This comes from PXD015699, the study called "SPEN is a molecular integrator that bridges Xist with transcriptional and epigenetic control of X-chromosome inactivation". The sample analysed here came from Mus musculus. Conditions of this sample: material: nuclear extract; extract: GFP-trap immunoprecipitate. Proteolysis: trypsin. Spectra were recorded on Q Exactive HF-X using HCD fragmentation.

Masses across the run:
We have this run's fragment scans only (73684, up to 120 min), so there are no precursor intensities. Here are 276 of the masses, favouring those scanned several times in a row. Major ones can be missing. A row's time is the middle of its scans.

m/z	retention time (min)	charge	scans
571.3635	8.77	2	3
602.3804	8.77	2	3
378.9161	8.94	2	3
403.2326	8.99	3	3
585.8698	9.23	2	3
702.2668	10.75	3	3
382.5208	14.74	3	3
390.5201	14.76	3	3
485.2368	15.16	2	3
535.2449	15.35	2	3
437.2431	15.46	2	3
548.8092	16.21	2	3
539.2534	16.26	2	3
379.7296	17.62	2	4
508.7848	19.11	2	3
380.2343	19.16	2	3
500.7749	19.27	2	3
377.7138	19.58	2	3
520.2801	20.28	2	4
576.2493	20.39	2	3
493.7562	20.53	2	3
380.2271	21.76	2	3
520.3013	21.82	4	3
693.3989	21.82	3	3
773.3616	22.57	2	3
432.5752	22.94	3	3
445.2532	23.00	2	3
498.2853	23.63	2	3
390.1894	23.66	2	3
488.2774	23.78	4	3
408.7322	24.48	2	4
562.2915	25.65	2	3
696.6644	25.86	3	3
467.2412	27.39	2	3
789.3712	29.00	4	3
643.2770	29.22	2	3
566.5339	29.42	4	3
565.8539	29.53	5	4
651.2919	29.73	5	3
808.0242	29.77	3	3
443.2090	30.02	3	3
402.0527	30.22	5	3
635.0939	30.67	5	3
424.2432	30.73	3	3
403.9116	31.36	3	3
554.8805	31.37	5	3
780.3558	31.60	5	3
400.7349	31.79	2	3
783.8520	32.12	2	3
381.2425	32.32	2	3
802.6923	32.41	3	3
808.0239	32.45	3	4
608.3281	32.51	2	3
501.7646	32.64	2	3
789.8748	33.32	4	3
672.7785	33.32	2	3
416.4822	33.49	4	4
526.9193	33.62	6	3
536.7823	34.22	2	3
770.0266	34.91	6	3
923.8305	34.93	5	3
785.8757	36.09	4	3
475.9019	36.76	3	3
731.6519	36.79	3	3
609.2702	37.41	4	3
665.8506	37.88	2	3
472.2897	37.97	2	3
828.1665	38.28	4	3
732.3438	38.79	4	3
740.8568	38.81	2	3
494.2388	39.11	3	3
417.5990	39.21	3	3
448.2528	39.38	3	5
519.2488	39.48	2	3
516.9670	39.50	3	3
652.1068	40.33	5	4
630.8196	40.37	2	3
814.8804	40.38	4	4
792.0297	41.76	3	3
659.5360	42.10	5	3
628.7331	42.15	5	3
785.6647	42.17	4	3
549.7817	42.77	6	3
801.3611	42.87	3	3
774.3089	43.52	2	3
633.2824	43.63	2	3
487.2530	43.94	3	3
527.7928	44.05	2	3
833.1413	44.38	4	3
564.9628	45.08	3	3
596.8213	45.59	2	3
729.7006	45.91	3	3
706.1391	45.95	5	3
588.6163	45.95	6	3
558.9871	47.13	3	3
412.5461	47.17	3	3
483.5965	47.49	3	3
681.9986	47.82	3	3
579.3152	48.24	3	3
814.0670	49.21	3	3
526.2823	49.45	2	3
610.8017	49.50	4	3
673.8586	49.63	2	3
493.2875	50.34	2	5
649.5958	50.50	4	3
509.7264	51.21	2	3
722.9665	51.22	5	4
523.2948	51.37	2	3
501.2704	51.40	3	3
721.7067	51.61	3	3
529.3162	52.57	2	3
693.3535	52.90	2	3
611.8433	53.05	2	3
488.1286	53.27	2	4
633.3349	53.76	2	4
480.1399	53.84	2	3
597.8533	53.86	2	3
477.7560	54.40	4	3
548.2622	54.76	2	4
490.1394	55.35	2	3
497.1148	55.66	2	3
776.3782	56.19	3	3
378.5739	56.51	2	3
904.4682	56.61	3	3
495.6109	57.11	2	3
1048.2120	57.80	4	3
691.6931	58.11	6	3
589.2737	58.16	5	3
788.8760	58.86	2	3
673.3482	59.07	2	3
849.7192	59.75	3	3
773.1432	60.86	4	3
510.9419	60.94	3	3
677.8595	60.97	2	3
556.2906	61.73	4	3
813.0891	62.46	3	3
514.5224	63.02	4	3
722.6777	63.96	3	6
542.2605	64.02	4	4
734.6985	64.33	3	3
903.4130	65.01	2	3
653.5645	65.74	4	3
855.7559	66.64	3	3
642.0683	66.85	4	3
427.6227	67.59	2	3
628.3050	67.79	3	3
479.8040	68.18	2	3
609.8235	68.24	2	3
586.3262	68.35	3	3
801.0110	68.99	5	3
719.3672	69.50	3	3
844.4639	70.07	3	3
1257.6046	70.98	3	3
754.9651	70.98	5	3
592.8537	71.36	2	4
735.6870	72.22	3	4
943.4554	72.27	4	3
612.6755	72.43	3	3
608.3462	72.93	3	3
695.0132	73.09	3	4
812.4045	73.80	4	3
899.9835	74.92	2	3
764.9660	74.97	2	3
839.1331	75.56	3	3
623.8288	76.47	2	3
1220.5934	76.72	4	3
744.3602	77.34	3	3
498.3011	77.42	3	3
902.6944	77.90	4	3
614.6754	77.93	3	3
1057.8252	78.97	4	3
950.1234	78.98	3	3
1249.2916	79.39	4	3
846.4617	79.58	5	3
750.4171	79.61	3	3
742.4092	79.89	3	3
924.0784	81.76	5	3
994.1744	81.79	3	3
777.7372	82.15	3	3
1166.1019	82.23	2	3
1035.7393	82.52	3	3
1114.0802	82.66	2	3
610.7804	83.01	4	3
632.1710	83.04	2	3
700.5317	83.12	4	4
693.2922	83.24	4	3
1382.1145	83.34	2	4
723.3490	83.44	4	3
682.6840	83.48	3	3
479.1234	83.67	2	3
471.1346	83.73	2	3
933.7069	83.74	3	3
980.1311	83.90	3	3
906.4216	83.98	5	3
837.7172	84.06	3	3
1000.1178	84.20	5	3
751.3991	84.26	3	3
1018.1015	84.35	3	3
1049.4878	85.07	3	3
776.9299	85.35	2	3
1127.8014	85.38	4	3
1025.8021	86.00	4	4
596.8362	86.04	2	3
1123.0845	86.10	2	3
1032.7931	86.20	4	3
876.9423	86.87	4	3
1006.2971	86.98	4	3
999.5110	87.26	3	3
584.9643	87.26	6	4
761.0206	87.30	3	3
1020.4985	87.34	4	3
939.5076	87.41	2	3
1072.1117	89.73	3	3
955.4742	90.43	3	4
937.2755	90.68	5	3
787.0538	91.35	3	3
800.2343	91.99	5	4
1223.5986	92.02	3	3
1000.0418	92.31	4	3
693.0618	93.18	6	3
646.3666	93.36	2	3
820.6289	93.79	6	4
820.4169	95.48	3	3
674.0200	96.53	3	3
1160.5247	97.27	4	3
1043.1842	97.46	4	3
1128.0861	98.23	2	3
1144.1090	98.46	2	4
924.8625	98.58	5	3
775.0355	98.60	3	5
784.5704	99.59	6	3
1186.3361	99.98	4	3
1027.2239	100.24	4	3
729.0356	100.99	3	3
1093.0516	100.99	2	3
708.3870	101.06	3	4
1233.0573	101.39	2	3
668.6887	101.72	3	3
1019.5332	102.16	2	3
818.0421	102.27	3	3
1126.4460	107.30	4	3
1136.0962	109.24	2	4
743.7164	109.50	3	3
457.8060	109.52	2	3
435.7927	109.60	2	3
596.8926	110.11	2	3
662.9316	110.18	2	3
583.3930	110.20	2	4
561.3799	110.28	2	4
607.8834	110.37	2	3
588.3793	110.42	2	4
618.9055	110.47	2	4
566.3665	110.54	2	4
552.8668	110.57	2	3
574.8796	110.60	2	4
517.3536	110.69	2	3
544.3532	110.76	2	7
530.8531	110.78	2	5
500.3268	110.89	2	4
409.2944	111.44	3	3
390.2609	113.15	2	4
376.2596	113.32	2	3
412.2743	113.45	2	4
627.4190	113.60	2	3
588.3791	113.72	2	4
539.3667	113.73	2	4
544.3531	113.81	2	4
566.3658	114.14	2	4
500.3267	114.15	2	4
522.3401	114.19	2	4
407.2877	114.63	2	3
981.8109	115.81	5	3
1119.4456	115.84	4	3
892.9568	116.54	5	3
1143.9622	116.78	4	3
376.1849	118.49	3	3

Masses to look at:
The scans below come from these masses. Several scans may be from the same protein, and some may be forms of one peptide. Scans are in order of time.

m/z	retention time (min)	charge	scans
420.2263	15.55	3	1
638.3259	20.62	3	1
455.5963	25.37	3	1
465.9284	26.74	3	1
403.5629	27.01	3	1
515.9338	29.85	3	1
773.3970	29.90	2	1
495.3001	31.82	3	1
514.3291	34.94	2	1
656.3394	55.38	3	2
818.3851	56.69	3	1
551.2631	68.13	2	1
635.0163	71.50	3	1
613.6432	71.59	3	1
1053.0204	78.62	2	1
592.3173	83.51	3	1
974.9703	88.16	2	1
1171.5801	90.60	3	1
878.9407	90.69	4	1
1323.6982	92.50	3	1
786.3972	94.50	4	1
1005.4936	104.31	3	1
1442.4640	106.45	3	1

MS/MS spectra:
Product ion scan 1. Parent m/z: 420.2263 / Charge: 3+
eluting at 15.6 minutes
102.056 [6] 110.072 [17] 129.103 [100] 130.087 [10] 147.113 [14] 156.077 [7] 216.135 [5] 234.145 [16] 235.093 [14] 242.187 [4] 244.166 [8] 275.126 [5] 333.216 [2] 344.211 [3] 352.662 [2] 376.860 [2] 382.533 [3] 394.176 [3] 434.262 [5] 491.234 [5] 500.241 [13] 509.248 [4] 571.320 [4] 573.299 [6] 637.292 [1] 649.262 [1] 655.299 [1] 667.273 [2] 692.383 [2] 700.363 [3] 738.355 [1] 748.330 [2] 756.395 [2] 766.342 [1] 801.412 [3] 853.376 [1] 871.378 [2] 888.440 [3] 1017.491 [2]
Candidate peptides:
1. LKESTEHTVSK [0.99]
Annotation: {"y1 +K": 147.113, "y2 +S": 234.145, "y3 +V": 333.216, "y4 +T": 434.262, "y5 +H": 571.320, "y6 +E": 700.363, "y7 +T": 801.412, "y8 +S": 888.440, "y9 +E": 1017.491, "y9 2+": 509.248, "y10 2+ +K": 573.299, "y10 3+": 382.533, "b2 +LK": 242.187, "y1-H2O": 129.103, "y1-NH3": 130.087, "y2-H2O": 216.135, "y9-H2O 2+": 500.241, "immonium E": 102.056, "immonium H": 110.072}

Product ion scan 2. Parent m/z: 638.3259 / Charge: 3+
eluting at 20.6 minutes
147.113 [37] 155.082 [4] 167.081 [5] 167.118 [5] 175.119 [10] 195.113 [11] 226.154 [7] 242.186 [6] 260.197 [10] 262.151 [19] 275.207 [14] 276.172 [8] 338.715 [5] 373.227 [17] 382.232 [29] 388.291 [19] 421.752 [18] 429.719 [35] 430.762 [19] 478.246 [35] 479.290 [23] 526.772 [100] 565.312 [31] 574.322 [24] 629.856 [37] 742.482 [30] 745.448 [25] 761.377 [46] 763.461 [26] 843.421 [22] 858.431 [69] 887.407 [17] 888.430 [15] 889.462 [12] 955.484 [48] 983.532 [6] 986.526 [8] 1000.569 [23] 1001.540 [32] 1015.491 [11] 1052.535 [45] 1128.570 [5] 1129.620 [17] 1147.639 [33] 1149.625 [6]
Candidate peptides:
1. IASMSASLPPPTGKCNNPK [0.90]
Annotation: {"y1 +K": 147.113, "b8": 761.377, "b9 +P": 858.431, "b10 +P": 955.484, "b11 +P": 1052.535, "y2-H2O": 226.154, "b2-H2O": 167.118}

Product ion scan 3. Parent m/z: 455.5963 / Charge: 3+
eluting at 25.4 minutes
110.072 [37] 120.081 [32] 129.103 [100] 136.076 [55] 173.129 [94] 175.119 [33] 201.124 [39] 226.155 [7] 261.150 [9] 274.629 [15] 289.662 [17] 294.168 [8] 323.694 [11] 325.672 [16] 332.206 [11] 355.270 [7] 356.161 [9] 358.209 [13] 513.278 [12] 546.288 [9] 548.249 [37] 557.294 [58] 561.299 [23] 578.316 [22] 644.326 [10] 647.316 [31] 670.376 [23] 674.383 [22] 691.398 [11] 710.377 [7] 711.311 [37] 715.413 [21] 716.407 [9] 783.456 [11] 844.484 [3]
Candidate peptides:
1. RHLNGLLEERK [0.99]
Annotation: {"y4": 561.299, "y5 +L": 674.383, "y7 +GL": 844.484, "b2 +RH": 294.168, "b4 2+ +LN": 261.150, "b5 +G": 578.316, "b5 2+": 289.662, "b6 +L": 691.398, "y1-H2O": 129.103, "immonium H": 110.072}
Another precursor seems to contribute: KLLPPSEK [z=2] - b3 355.270, y5 557.294, y6 670.376, y7 783.456

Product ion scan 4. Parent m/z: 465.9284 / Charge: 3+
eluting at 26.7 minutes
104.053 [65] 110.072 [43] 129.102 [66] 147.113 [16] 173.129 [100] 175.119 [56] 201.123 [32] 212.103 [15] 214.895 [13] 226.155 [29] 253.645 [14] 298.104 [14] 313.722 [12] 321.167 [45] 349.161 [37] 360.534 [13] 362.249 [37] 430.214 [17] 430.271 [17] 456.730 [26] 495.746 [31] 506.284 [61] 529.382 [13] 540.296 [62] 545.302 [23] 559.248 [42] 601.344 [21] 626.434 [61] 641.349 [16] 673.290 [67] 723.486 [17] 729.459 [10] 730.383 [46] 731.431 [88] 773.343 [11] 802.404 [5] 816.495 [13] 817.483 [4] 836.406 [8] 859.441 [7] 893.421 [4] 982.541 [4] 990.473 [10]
Candidate peptides:
1. RESGENPPLKLR [0.90]
Annotation: {"y1 +R": 175.119, "y4 +LKL": 529.382, "y5 +P": 626.434, "y5 2+": 313.722, "y6 +P": 723.486, "y6 2+": 362.249, "b5": 559.248, "b6 +N": 673.290}

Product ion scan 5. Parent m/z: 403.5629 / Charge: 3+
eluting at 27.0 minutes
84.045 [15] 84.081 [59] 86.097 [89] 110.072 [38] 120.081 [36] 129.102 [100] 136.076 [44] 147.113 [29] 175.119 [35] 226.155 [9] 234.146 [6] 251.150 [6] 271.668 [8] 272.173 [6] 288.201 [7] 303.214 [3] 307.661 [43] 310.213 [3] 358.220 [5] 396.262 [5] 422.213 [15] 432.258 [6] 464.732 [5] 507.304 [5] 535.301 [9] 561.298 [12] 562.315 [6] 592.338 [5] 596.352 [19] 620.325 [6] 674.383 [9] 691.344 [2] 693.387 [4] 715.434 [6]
Compared with scan 3, this peptide measures about 156.10 Da lighter. The peaks in common include scan 3's y4 and y5. Moved by the same mass: scan 3's b5 to 422.213 (b4 here), b6 to 535.301 (b5 here).
Candidate peptides:
1. HLNGLLEERK [0.99]
Annotation: {"y1 +K": 147.113, "y2 +R": 303.214, "y3 +E": 432.258, "y4 +E": 561.298, "y5 +L": 674.383, "b2 +HL": 251.150, "b4 +NG": 422.213, "b5 +L": 535.301, "y1-H2O": 129.102, "a5": 507.304, "immonium E-H2O": 84.045, "immonium K-NH3": 84.081, "immonium L/I": 86.097, "immonium H": 110.072}

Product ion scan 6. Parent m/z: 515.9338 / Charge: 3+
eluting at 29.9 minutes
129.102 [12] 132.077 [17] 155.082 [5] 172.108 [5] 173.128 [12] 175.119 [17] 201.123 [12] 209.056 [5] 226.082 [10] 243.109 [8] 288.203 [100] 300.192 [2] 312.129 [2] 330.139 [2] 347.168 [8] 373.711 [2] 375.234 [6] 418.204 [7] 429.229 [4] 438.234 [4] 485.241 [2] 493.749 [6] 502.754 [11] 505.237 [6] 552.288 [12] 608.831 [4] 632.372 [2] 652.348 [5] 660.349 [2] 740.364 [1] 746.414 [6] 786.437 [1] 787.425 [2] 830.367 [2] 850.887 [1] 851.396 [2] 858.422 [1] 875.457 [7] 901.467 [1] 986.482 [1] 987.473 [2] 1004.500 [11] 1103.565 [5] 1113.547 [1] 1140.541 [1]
Candidate peptides:
1. NQSLVEENEKLSR [0.99]
Annotation: {"y1 +R": 175.119, "y3 +LS": 375.234, "y5 +EK": 632.372, "y6 +N": 746.414, "y6 2+": 373.711, "y7 +E": 875.457, "y7 2+": 438.234, "y8 +E": 1004.500, "y8 2+": 502.754, "y9 +V": 1103.565, "y9 2+": 552.288, "y10 2+ +L": 608.831, "y11 2+ +S": 652.348, "b2 +NQ": 243.109, "b3 +S": 330.139, "y7-H2O 2+": 429.229, "y8-H2O": 986.482, "y8-NH3": 987.473, "y8-H2O 2+": 493.749, "b2-NH3": 226.082, "b3-H2O": 312.129, "SLV internal": 300.192}

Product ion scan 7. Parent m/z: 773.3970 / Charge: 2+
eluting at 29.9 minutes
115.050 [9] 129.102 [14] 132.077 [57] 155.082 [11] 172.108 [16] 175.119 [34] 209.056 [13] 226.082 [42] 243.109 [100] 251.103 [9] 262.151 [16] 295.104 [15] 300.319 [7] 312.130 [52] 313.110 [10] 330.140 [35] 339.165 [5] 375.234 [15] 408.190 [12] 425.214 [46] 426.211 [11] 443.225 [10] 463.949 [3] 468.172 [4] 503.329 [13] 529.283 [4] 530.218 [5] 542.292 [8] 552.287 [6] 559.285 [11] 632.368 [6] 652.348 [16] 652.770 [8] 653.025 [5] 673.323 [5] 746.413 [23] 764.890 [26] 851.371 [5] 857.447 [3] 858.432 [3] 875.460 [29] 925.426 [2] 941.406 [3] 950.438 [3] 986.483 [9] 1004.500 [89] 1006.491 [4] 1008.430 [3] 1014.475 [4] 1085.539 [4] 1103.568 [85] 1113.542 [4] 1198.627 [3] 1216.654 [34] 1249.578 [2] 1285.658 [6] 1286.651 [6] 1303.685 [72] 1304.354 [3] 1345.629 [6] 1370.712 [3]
The same neutral mass as scan 6, in a different charge state and at about the same time. The peaks in common include that scan's y3, y5, y6, y7, y8, y9, y9 2+ and y11 2+.
Candidate peptides:
1. NQSLVEENEKLSR [0.99]
Annotation: {"y1 +R": 175.119, "y2 +S": 262.151, "y3 +L": 375.234, "y4 +K": 503.329, "y5 +E": 632.368, "y6 +N": 746.413, "y7 +E": 875.460, "y8 +E": 1004.500, "y9 +V": 1103.568, "y9 2+": 552.287, "y10 +L": 1216.654, "y11 +S": 1303.685, "y11 2+": 652.348, "b2 +NQ": 243.109, "b3 +S": 330.140, "b4 +L": 443.225, "b5 +V": 542.292, "y7-H2O": 857.447, "y7-NH3": 858.432, "y8-H2O": 986.483, "y11-NH3": 1286.651, "b2-NH3": 226.082, "b3-H2O": 312.130, "b3-NH3": 313.110, "b4-H2O": 425.214, "precursor-NH3 2+": 764.890}

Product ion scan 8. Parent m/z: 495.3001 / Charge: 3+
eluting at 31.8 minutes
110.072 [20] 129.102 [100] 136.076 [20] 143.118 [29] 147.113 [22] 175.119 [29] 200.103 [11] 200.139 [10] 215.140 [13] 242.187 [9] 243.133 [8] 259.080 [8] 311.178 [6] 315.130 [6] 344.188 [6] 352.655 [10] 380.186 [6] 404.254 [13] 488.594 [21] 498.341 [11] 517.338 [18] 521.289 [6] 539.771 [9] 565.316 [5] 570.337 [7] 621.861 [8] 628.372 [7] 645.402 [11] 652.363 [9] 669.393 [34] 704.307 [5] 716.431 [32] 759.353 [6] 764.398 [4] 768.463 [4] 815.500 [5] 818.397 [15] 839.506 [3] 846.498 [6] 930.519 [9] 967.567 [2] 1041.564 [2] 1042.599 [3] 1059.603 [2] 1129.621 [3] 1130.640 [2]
Candidate peptides:
1. KILAQDVAQLKEK [0.99]
Annotation: {"y1 +K": 147.113, "y3 +KE": 404.254, "y4 +L": 517.338, "y5 +Q": 645.402, "y6 +A": 716.431, "y7 +V": 815.500, "y8 +D": 930.519, "y10 +AQ": 1129.621, "y10 2+": 565.316, "y11 2+ +L": 621.861, "b2 +KI": 242.187, "b6": 669.393, "b7 +V": 768.463, "b8 +A": 839.506, "b9 +Q": 967.567, "y1-H2O": 129.102, "y5-NH3": 628.372, "y9-NH3": 1041.564, "y9-NH3 2+": 521.289, "b6-NH3": 652.363, "AQD internal": 315.130}

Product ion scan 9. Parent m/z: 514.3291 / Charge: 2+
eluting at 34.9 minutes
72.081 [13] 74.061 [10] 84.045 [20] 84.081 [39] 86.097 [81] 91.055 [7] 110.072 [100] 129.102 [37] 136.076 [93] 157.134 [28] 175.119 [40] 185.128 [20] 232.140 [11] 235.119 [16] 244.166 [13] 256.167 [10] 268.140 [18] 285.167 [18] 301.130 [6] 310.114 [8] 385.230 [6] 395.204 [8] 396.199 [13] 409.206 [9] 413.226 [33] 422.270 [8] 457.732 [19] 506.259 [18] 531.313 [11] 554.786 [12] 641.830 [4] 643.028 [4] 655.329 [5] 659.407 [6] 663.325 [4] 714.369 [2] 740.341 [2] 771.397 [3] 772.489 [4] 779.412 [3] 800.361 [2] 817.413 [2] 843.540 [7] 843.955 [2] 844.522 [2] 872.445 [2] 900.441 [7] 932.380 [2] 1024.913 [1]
Candidate peptides:
1. ALALKEALAK [0.90]
Annotation: {"y5": 531.313, "y6 +K": 659.407, "y7 +L": 772.489, "y8 +A": 843.540, "y8 2+": 422.270, "b2 +AL": 185.128, "b3 +A": 256.167, "y1-H2O": 129.102, "a2": 157.134, "immonium E-H2O": 84.045, "immonium K-NH3": 84.081, "immonium L/I": 86.097}

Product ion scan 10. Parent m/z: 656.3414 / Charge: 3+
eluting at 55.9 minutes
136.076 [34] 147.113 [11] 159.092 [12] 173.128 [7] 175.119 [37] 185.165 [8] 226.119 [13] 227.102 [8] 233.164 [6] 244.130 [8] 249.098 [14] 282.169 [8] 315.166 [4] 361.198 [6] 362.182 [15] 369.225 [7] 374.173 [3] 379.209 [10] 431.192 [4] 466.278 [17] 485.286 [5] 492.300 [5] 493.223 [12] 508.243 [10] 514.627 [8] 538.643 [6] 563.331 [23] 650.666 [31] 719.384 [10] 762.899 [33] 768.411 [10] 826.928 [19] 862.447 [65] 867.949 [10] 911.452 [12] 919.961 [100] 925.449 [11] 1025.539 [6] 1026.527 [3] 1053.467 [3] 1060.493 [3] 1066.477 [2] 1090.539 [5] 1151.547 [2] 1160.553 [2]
Candidate peptides:
1. KDAQSNAARDFVNYLVR [0.90]
Annotation: {"y1 +R": 175.119, "y8": 1025.539, "y12 2+": 719.384, "y13 2+ +S": 762.899, "y14 2+ +Q": 826.928, "y15 2+ +A": 862.447, "y16 2+ +D": 919.961, "b2 +KD": 244.130, "b3 +A": 315.166, "y16-NH3 2+": 911.452, "b2-H2O": 226.119, "b2-NH3": 227.102, "b9-NH3": 925.449, "precursor-NH3 3+": 650.666, "immonium Y": 136.076}

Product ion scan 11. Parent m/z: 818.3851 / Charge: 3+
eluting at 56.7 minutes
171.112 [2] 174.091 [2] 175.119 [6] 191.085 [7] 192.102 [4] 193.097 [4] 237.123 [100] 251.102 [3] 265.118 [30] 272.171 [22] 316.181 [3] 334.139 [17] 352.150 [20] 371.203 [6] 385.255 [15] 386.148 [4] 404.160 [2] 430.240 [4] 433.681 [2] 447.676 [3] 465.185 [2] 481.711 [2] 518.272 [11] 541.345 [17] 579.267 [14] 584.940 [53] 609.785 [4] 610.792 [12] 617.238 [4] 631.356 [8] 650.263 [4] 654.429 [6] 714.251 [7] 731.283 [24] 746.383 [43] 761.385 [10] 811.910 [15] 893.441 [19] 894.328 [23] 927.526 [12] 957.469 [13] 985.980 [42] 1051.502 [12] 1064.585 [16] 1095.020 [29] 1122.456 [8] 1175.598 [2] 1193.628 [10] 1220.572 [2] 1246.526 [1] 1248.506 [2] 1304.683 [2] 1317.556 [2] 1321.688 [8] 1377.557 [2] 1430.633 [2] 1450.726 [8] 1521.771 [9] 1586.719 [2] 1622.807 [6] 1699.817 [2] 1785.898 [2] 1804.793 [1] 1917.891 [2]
Candidate peptides:
1. TYSMGGAYTAEQEHDSAIGVIPR [0.99]
Annotation: {"y1 +R": 175.119, "y2 +P": 272.171, "y3 +I": 385.255, "y5 +GV": 541.345, "y6 +I": 654.429, "y9 +DSA": 927.526, "y10 +H": 1064.585, "y11 +E": 1193.628, "y12 +Q": 1321.688, "y13 +E": 1450.726, "y14 +A": 1521.771, "y14 2+": 761.385, "y15 +T": 1622.807, "y15 2+": 811.910, "y16 2+ +Y": 893.441, "y18 2+ +GA": 957.469, "y19 2+ +G": 985.980, "y20 2+ +M": 1051.502, "y21 2+ +S": 1095.020, "b2 +TY": 265.118, "b3 +S": 352.150, "b3-H2O": 334.139, "b7-H2O": 650.263, "a2": 237.123, "IG internal": 171.112, "YS internal": 251.102}

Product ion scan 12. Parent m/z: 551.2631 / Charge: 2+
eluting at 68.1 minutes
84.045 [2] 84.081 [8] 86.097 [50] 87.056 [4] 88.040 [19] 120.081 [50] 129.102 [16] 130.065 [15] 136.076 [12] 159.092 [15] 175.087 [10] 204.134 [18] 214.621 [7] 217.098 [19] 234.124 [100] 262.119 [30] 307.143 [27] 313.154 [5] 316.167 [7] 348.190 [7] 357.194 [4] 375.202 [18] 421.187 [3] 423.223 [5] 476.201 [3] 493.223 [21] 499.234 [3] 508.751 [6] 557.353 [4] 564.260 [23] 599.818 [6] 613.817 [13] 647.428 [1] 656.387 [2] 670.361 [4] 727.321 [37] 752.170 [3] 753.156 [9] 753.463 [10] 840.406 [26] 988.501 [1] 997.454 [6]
Candidate peptides:
1. NFLYAWCGK [0.99]
Annotation: {"y2 +GK": 204.134, "y3 +C": 307.143, "y4 +W": 493.223, "y5 +A": 564.260, "y6 +Y": 727.321, "y7 +L": 840.406, "b2 +NF": 262.119, "b3 +L": 375.202, "y1-H2O": 129.102, "y4-NH3": 476.201, "b3-H2O": 357.194, "a1": 87.056, "a2": 234.124, "LYA internal": 348.190, "YAW internal": 421.187, "immonium K-NH3": 84.081, "immonium L/I": 86.097, "immonium F": 120.081, "immonium Y": 136.076, "immonium W": 159.092}

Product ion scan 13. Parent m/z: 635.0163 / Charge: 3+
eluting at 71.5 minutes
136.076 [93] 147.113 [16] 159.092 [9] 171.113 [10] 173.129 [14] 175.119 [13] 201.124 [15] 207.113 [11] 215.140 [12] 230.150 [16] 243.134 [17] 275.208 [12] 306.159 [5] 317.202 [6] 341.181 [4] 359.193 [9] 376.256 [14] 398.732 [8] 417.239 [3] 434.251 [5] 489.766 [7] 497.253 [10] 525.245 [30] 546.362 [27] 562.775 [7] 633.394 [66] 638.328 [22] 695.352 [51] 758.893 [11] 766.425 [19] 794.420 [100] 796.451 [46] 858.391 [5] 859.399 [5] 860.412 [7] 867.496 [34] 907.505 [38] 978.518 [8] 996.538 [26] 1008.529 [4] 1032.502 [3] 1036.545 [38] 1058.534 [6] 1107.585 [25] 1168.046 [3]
Candidate peptides:
1. (pyro)-QLYHLGVIEAYSGLTKK [0.99]
Annotation: {"y1 +K": 147.113, "y2 +K": 275.208, "y3 +T": 376.256, "y5 +GL": 546.362, "y6 +S": 633.394, "y6 2+": 317.202, "y7 +Y": 796.451, "y7 2+": 398.732, "y8 +A": 867.496, "y8 2+": 434.251, "y9 +E": 996.538, "b4": 525.245, "b5 +L": 638.328, "b6 +G": 695.352, "b7 +V": 794.420, "b8 +I": 907.505, "b9 +E": 1036.545, "b10 +A": 1107.585, "y9-H2O": 978.518, "y9-H2O 2+": 489.766, "b2-H2O": 207.113, "a4": 497.253, "a7": 766.425, "LG internal": 171.113, "LT internal": 215.140, "TK internal": 230.150, "IE internal": 243.134, "SGLT internal": 359.193, "immonium Y": 136.076}

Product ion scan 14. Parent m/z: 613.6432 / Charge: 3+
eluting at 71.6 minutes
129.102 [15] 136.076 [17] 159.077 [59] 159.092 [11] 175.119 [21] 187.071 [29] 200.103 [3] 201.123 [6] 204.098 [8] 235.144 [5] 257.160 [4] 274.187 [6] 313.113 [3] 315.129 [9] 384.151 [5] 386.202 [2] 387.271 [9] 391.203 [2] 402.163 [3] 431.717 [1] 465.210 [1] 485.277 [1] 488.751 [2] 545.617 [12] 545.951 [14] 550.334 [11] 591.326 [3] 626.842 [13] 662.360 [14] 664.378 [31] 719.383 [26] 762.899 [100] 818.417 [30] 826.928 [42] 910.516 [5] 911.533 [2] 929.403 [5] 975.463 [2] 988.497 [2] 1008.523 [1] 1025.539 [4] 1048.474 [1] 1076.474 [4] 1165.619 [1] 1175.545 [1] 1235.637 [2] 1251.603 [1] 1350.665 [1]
Compared with scan 10, this peptide measures about 128.09 Da lighter. The peaks in common include that scan's y1, y8, y12 2+, y13 2+ and y14 2+. Shifted by that mass: that scan's b3 to 187.071 (b2 here).
Candidate peptides:
1. DAQSNAARDFVNYLVR [0.99]
Annotation: {"y1 +R": 175.119, "y2 +V": 274.187, "y3 +L": 387.271, "y4 +Y": 550.334, "y5 +N": 664.378, "y7 +FV": 910.516, "y8 +D": 1025.539, "y9 2+ +R": 591.326, "y10 2+ +A": 626.842, "y11 2+ +A": 662.360, "y12 2+ +N": 719.383, "y13 2+ +S": 762.899, "y14 2+ +Q": 826.928, "b2 +DA": 187.071, "b3 +Q": 315.129, "b4 +S": 402.163, "b9": 929.403, "b9 2+": 465.210, "b10 +F": 1076.474, "b11 +V": 1175.545, "y2-NH3": 257.160, "y8-NH3": 1008.523, "y14-NH3 2+": 818.417, "b4-H2O": 384.151, "a2": 159.077, "a10": 1048.474, "AQ internal": 200.103, "immonium Y": 136.076}

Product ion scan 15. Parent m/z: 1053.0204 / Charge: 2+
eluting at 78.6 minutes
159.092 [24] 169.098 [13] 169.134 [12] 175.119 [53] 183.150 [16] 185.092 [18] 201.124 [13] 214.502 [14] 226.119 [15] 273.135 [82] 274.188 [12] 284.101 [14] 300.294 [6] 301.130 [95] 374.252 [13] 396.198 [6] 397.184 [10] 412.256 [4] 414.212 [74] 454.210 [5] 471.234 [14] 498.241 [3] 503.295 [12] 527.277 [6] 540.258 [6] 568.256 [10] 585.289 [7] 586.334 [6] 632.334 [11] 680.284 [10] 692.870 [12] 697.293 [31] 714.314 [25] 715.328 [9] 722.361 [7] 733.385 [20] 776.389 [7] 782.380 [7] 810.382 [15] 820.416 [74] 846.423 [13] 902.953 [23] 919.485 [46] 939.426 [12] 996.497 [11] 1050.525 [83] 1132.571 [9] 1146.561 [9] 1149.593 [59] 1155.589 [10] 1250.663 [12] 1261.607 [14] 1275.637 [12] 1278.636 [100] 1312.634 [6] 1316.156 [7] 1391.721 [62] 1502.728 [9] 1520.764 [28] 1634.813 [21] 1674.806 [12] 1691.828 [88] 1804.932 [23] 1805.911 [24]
Candidate peptides:
1. NWLGNEIEVMVSTEEAKR [0.99]
Annotation: {"y1 +R": 175.119, "y3 +AK": 374.252, "y4 +E": 503.295, "y5 +E": 632.334, "y6 +T": 733.385, "y7 +S": 820.416, "y8 +V": 919.485, "y9 +M": 1050.525, "y10 +V": 1149.593, "y11 +E": 1278.636, "y12 +I": 1391.721, "y13 +E": 1520.764, "y14 +N": 1634.813, "y15 +G": 1691.828, "y15 2+": 846.423, "y16 2+ +L": 902.953, "b2 +NW": 301.130, "b3 +L": 414.212, "b4 +G": 471.234, "b6 +NE": 714.314, "y10-NH3": 1132.571, "y11-NH3": 1261.607, "y15-NH3": 1674.806, "b2-NH3": 284.101, "b3-NH3": 397.184, "b4-NH3": 454.210, "b5-NH3": 568.256, "b6-NH3": 697.293, "b7-NH3": 810.382, "b8-NH3": 939.426, "a2": 273.135, "immonium W": 159.092}

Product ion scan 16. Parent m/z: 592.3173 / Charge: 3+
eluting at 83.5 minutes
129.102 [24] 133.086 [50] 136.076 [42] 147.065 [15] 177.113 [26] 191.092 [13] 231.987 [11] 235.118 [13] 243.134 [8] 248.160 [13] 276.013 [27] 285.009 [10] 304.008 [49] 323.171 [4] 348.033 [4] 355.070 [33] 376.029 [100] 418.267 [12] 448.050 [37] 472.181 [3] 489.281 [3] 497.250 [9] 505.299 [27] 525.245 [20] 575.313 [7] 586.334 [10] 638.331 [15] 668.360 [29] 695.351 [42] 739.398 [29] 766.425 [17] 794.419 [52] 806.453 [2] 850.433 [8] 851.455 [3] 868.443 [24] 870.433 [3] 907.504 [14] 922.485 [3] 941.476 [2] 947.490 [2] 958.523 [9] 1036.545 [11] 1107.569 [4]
Against scan 13, the neutral mass is about 128.10 Da lighter. The peaks in common include that scan's b4, b5, b6, b7, b8 and b9. Moved by the same mass: that scan's y3 to 248.160 (y2 here), y5 to 418.267 (y4 here), y6 to 505.299 (y5 here), y7 to 668.360 (y6 here), y8 to 739.398 (y7 here).
Candidate peptides:
1. (pyro)-QLYHLGVIEAYSGLTK [0.99]
Annotation: {"y2 +TK": 248.160, "y4 +GL": 418.267, "y5 +S": 505.299, "y6 +Y": 668.360, "y7 +A": 739.398, "y8 +E": 868.443, "b4": 525.245, "b5 +L": 638.331, "b6 +G": 695.351, "b7 +V": 794.419, "b8 +I": 907.504, "b9 +E": 1036.545, "y1-H2O": 129.102, "y8-H2O": 850.433, "a4": 497.250, "a7": 766.425, "IE internal": 243.134, "immonium Y": 136.076}

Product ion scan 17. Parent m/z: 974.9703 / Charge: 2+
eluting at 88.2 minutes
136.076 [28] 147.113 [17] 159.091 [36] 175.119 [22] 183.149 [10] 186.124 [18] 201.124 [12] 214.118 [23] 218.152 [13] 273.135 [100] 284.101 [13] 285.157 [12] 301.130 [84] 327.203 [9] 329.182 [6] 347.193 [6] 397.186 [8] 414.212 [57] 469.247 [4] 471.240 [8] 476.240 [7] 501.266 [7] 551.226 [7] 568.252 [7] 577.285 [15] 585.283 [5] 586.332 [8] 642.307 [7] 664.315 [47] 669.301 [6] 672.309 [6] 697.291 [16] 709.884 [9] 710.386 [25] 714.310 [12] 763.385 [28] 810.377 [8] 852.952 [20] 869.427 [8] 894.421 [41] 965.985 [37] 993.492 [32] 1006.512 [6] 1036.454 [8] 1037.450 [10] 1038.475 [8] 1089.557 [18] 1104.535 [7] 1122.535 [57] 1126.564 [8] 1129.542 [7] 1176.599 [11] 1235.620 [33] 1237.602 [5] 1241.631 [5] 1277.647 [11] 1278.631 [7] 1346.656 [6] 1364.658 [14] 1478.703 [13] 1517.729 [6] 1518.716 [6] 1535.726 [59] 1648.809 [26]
Relative to scan 15, the neutral mass is about 156.10 Da lighter. Shared peaks include scan 15's b2, b3 and b4. Shifted by that mass: that scan's y3 to 218.152 (y2 here), y4 to 347.193 (y3 here), y5 to 476.240 (y4 here), y6 to 577.285 (y5 here), y7 to 664.315 (y6 here).
Candidate peptides:
1. NWLGNEIEVMVSTEEAK [0.99]
Annotation: {"y1 +K": 147.113, "y2 +A": 218.152, "y3 +E": 347.193, "y4 +E": 476.240, "y5 +T": 577.285, "y6 +S": 664.315, "y7 +V": 763.385, "y8 +M": 894.421, "y9 +V": 993.492, "y10 +E": 1122.535, "y11 +I": 1235.620, "y12 +E": 1364.658, "y13 +N": 1478.703, "y14 +G": 1535.726, "y15 +L": 1648.809, "b2 +NW": 301.130, "b3 +L": 414.212, "b4 +G": 471.240, "b5 +N": 585.283, "y2-NH3": 201.124, "y3-H2O": 329.182, "y10-H2O": 1104.535, "y12-H2O": 1346.656, "y14-H2O": 1517.729, "y14-NH3": 1518.716, "b2-NH3": 284.101, "b3-NH3": 397.186, "b5-NH3": 568.252, "b6-NH3": 697.291, "b7-NH3": 810.377, "a2": 273.135, "LGN internal": 285.157, "immonium W": 159.091}
Another precursor seems to contribute: NVLSSLQGCETLNTALTSPTQMDVVTAK [z=3] - b2 214.118, b3 327.203, b5 501.266, y10 1089.557, y11 1176.599, y12 1277.647

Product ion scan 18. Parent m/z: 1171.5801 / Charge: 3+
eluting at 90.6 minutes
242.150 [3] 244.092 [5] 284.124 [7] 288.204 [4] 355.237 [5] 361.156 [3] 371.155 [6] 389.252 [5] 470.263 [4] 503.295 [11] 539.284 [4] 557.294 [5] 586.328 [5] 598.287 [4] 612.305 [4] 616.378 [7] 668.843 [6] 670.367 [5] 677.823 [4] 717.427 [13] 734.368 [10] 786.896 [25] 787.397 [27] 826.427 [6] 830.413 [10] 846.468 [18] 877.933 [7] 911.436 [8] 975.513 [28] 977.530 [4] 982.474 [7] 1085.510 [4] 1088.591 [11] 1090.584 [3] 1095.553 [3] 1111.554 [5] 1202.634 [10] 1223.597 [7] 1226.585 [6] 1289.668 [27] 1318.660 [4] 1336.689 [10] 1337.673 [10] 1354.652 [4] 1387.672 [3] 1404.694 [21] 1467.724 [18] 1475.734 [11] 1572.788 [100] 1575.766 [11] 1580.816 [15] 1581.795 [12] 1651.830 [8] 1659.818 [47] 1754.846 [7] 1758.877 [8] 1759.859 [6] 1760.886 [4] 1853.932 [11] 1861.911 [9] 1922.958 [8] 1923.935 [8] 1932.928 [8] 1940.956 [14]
Candidate peptides:
1. LLQDSLGGNSHTLMIACVSPADSNLEETLNTLR [0.99]
Annotation: {"y2 +LR": 288.204, "y3 +T": 389.252, "y4 +N": 503.295, "y5 +L": 616.378, "y6 +T": 717.427, "y7 +E": 846.468, "y8 +E": 975.513, "y9 +L": 1088.591, "y10 +N": 1202.634, "y11 +S": 1289.668, "y12 +D": 1404.694, "y13 +A": 1475.734, "y14 +P": 1572.788, "y14 2+": 786.896, "y15 +S": 1659.818, "y15 2+": 830.413, "y16 +V": 1758.877, "y17 +C": 1861.911, "y18 +A": 1932.928, "b3 +LLQ": 355.237, "b4 +D": 470.263, "b5 +S": 557.294, "b6 +L": 670.367, "b12": 1223.597, "b12 2+": 612.305, "b13 +L": 1336.689, "b13 2+": 668.843, "b14 +M": 1467.724, "b14 2+": 734.368, "b15 +I": 1580.816, "b16 +A": 1651.830, "b16 2+": 826.427, "b17 +C": 1754.846, "b17 2+": 877.933, "b18 +V": 1853.932, "b19 +S": 1940.956, "y12-NH3": 1387.672, "b5-H2O": 539.284, "b13-H2O": 1318.660, "b19-H2O": 1922.958, "b19-NH3": 1923.935, "LQ internal": 242.150, "QD internal": 244.092, "PAD internal": 284.124, "ACVS internal": 361.156, "SPAD internal": 371.155, "PADSNL internal": 598.287, "y14 2+ isotope": 787.397}

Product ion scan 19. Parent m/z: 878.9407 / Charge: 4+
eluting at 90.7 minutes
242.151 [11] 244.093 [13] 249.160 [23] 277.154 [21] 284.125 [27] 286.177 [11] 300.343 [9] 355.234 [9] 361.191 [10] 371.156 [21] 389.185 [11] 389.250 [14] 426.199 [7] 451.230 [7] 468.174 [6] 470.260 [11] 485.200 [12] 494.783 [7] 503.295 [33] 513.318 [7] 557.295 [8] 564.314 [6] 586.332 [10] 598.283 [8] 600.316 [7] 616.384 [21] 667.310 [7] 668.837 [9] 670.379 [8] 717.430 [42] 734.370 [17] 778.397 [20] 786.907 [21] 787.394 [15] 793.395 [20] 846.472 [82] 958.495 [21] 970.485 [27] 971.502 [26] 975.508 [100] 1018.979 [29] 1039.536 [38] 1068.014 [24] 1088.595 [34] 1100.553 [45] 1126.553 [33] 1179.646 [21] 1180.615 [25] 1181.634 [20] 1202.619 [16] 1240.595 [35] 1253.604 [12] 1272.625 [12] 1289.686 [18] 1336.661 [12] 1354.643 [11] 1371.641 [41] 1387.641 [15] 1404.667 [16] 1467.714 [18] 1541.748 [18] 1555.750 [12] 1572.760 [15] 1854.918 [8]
Same neutral mass as scan 18, in a different charge state and at about the same time. The peaks in common include that scan's y6, y7, y8, y9, y10, y11, y14 and y14 2+.
Candidate peptides:
1. LLQDSLGGNSHTLMIACVSPADSNLEETLNTLR [0.99]
Annotation: {"y3 +TLR": 389.250, "y4 +N": 503.295, "y5 +L": 616.384, "y6 +T": 717.430, "y7 +E": 846.472, "y8 +E": 975.508, "y9 +L": 1088.595, "y10 +N": 1202.619, "y11 +S": 1289.686, "y14 +PAD": 1572.760, "y14 2+": 786.907, "b3 +LLQ": 355.234, "b4 +D": 470.260, "b5 +S": 557.295, "b6 +L": 670.379, "b13": 1336.661, "b13 2+": 668.837, "b14 +M": 1467.714, "b14 2+": 734.370, "y8-NH3": 958.495, "y11-NH3": 1272.625, "y14-NH3": 1555.750, "y14-NH3 2+": 778.397, "LQ internal": 242.151, "QD internal": 244.093, "PAD internal": 284.125, "SPAD internal": 371.156, "PADSN internal": 485.200, "PADSNL internal": 598.283}

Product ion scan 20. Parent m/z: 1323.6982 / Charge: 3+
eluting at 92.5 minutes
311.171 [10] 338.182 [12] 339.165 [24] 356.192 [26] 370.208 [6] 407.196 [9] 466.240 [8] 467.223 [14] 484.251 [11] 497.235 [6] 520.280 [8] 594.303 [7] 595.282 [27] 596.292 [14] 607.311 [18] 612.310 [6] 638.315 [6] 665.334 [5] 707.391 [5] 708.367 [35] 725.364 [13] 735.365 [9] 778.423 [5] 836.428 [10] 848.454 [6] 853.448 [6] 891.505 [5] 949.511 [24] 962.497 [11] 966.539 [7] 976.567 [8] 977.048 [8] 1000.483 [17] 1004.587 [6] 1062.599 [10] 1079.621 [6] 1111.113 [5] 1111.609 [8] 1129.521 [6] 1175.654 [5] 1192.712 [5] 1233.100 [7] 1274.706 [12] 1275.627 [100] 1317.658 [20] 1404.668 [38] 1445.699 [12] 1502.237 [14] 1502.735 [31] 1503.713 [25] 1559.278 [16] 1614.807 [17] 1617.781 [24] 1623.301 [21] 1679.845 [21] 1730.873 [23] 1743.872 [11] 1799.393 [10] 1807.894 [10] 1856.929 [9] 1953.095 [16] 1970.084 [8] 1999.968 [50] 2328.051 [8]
Candidate peptides:
1. QQVQQLQILLLQAHGGTLPGDINVEPSENLQSLMEK [0.99]
Annotation: {"y3 +MEK": 407.196, "y4 +L": 520.280, "y5 +S": 607.311, "y6 +Q": 735.365, "y7 +L": 848.454, "y8 +N": 962.497, "y11 +PSE": 1275.627, "y11 2+": 638.315, "y12 +E": 1404.668, "y14 +NV": 1617.781, "y15 +I": 1730.873, "y18 +PGD": 1999.968, "y18 2+": 1000.483, "y23 2+": 1233.100, "b3 +QQV": 356.192, "b4 +Q": 484.251, "b5 +Q": 612.310, "b7 +LQ": 853.448, "b8 +I": 966.539, "b9 +L": 1079.621, "b10 +L": 1192.712, "b20 2+": 1062.599, "b3-H2O": 338.182, "b3-NH3": 339.165, "b4-H2O": 466.240, "b4-NH3": 467.223, "b5-H2O": 594.303, "b5-NH3": 595.282, "b6-H2O": 707.391, "b6-NH3": 708.367, "b7-NH3": 836.428, "b8-NH3": 949.511, "b18-NH3": 1953.095, "b18-NH3 2+": 977.048, "b21-H2O 2+": 1111.113, "b21-NH3 2+": 1111.609, "b24-NH3 2+": 1274.706, "QQL internal": 370.208, "PGDIN internal": 497.235}

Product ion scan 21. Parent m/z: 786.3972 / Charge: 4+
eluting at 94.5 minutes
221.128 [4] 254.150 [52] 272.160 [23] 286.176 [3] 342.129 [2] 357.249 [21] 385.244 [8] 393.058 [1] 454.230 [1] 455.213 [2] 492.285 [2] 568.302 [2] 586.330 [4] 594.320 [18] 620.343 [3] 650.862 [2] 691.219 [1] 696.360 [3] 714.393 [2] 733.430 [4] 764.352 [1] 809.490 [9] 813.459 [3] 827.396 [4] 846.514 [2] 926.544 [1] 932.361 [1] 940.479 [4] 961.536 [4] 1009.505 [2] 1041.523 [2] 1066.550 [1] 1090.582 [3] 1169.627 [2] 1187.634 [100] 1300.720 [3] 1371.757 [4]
Candidate peptides:
1. TFPVQEYFLEDCIQMTQFIPPPKDKK [0.60]
Annotation: {"y7": 809.490, "y17 2+": 1009.505, "a2": 221.128}
Another precursor seems to contribute: VTAIPEDILQMITK [z=2] - b3 272.160, b4 385.244, y4 492.285, y5 620.343, y6 733.430, y7 846.514, y8 961.536, y9 1090.582, y10 1187.634, y11 1300.720, y12 1371.757

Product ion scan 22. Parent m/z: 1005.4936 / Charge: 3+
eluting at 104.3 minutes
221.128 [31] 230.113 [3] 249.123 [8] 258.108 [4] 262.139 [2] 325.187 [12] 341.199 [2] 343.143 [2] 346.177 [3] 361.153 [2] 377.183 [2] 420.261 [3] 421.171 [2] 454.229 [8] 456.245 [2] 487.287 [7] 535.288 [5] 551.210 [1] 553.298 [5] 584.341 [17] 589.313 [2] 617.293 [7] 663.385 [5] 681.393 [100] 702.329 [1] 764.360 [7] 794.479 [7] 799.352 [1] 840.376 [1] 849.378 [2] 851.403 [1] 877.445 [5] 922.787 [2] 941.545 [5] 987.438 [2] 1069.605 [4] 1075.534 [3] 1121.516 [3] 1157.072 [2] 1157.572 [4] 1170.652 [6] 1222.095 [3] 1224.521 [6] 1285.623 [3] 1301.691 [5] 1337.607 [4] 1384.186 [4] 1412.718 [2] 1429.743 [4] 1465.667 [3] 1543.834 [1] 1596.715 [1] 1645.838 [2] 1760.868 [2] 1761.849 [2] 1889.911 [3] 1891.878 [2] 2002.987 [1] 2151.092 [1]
Candidate peptides:
1. TFPVQEYFLEDCIQMTQFIPPPKDK [0.99]
Annotation: {"y2 +DK": 262.139, "y4 +PK": 487.287, "y5 +P": 584.341, "y6 +P": 681.393, "y6 2+": 341.199, "y7 +I": 794.479, "y8 +F": 941.545, "y9 +Q": 1069.605, "y10 +T": 1170.652, "y11 +M": 1301.691, "y12 +Q": 1429.743, "y14 +CI": 1645.838, "y15 +D": 1760.868, "y16 +E": 1889.911, "y17 +L": 2002.987, "y18 2+ +F": 1075.534, "y19 2+ +Y": 1157.072, "y21 2+ +QE": 1285.623, "y23 3+ +PV": 922.787, "b2 +TF": 249.123, "b3 +P": 346.177, "y6-H2O": 663.385, "y12-NH3": 1412.718, "a2": 221.128, "TQ internal": 230.113, "QE internal": 258.108, "PVQ internal": 325.187, "QMT-H2O internal": 343.143, "QMT internal": 361.153, "TQF internal": 377.183, "PPPK internal": 420.261, "QEY internal": 421.171, "PVQE internal": 454.229, "PPPKD internal": 535.288, "PVQEY internal": 617.293, "PVQEYF internal": 764.360, "y19 2+ isotope": 1157.572}

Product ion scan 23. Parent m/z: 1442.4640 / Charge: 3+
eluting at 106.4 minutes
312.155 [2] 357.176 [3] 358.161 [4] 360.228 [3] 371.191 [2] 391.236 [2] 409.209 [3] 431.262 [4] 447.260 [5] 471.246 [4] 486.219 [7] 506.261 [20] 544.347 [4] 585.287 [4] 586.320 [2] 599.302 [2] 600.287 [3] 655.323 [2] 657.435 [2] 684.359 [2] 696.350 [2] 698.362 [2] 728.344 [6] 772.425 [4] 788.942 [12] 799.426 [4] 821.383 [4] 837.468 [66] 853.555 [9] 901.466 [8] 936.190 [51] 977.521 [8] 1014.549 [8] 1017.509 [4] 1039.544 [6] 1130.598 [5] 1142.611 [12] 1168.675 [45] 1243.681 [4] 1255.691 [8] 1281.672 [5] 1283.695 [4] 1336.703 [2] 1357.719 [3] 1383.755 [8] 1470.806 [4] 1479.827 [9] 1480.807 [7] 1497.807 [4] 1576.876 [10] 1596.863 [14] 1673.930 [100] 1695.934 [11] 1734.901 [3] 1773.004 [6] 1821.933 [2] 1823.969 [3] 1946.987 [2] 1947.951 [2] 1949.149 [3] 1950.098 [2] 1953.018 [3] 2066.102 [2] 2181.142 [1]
Candidate peptides:
1. VFLSPDLELQLQNVVQELDLEIVP(ox)PPVDPSMPVILNIGK at M+1 [0.90]
Annotation: {"y4": 431.262, "y5 +L": 544.347, "y6 +I": 657.435, "y8 +PV": 853.555, "y11 +PSM": 1168.675, "y12 +D": 1283.695, "y14 +PV": 1479.827, "y15 +P": 1576.876, "y15 2+": 788.942, "b3 +VFL": 360.228, "b4 +S": 447.260, "b7 +PDL": 772.425, "b8 +E": 901.466, "b9 +L": 1014.549, "b10 +Q": 1142.611, "b11 +L": 1255.691, "b12 +Q": 1383.755, "b13 +N": 1497.807, "b14 +V": 1596.863, "b15 +V": 1695.934, "b17 +QE": 1953.018, "b18 +L": 2066.102, "b19 +D": 2181.142, "PVD internal": 312.155, "VQE internal": 357.176, "DLE internal": 358.161, "ELQ internal": 371.191, "PPVD internal": 409.209, "DLEL internal": 471.246, "QELD internal": 486.219, "PPVDP internal": 506.261}

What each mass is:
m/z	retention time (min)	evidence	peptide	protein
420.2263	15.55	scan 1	LKESTEHTVSK	Kif4
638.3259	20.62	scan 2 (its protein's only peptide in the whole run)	IASMSASLPPPTGKCNNPK	Zfp507 (rests on one peptide)
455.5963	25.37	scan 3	RHLNGLLEERK	Kif4
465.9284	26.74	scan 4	RESGENPPLKLR	Kif4
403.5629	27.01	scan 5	HLNGLLEERK	Kif4
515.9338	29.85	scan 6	NQSLVEENEKLSR	Kif4
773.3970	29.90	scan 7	NQSLVEENEKLSR	Kif4
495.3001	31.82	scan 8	KILAQDVAQLKEK	Kif4
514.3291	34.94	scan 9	ALALKEALAK	Kif4
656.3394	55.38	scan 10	KDAQSNAARDFVNYLVR	Dhx9
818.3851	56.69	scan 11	TYSMGGAYTAEQEHDSAIGVIPR	Kif4
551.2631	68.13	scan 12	NFLYAWCGK	Dhx9
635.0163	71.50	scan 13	(pyro)-QLYHLGVIEAYSGLTKK	Dhx9
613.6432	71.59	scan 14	DAQSNAARDFVNYLVR	Dhx9
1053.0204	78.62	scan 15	NWLGNEIEVMVSTEEAKR	Kif4
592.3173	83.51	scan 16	(pyro)-QLYHLGVIEAYSGLTK	Dhx9
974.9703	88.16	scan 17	NWLGNEIEVMVSTEEAK	Kif4
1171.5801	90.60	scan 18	LLQDSLGGNSHTLMIACVSPADSNLEETLNTLR	Kif4
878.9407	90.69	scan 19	LLQDSLGGNSHTLMIACVSPADSNLEETLNTLR	Kif4
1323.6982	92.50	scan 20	QQVQQLQILLLQAHGGTLPGDINVEPSENLQSLMEK	Kif4
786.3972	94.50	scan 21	TFPVQEYFLEDCIQMTQFIPPPKDKK (uncertain)	Dhx9, if the peptide is right
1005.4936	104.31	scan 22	TFPVQEYFLEDCIQMTQFIPPPKDK	Dhx9
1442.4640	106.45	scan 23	VFLSPDLELQLQNVVQELDLEIVP(ox)PPVDPSMPVILNIGK at M+1	Dhx9

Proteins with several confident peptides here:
- Scans 1, 3, 4, 5, 6, 7, 8, 9, 11, 15, 17, 18, 19 and 20: 12 peptides of Chromosome-associated kinesin KIF4 (Kif4, P33174). These scans cover residues 95-117, 297-329, 357-405, 533-542, 626-636 and 746-797 of its 1231 residues.
- Scans 10, 12, 13, 14, 16, 22 and 23: 7 peptides of ATP-dependent RNA helicase A (Dhx9, O70133). These scans cover residues 6-14, 55-71, 251-267, 278-316 and 569-593 of its 1380 residues. Scan 21 may belong here too.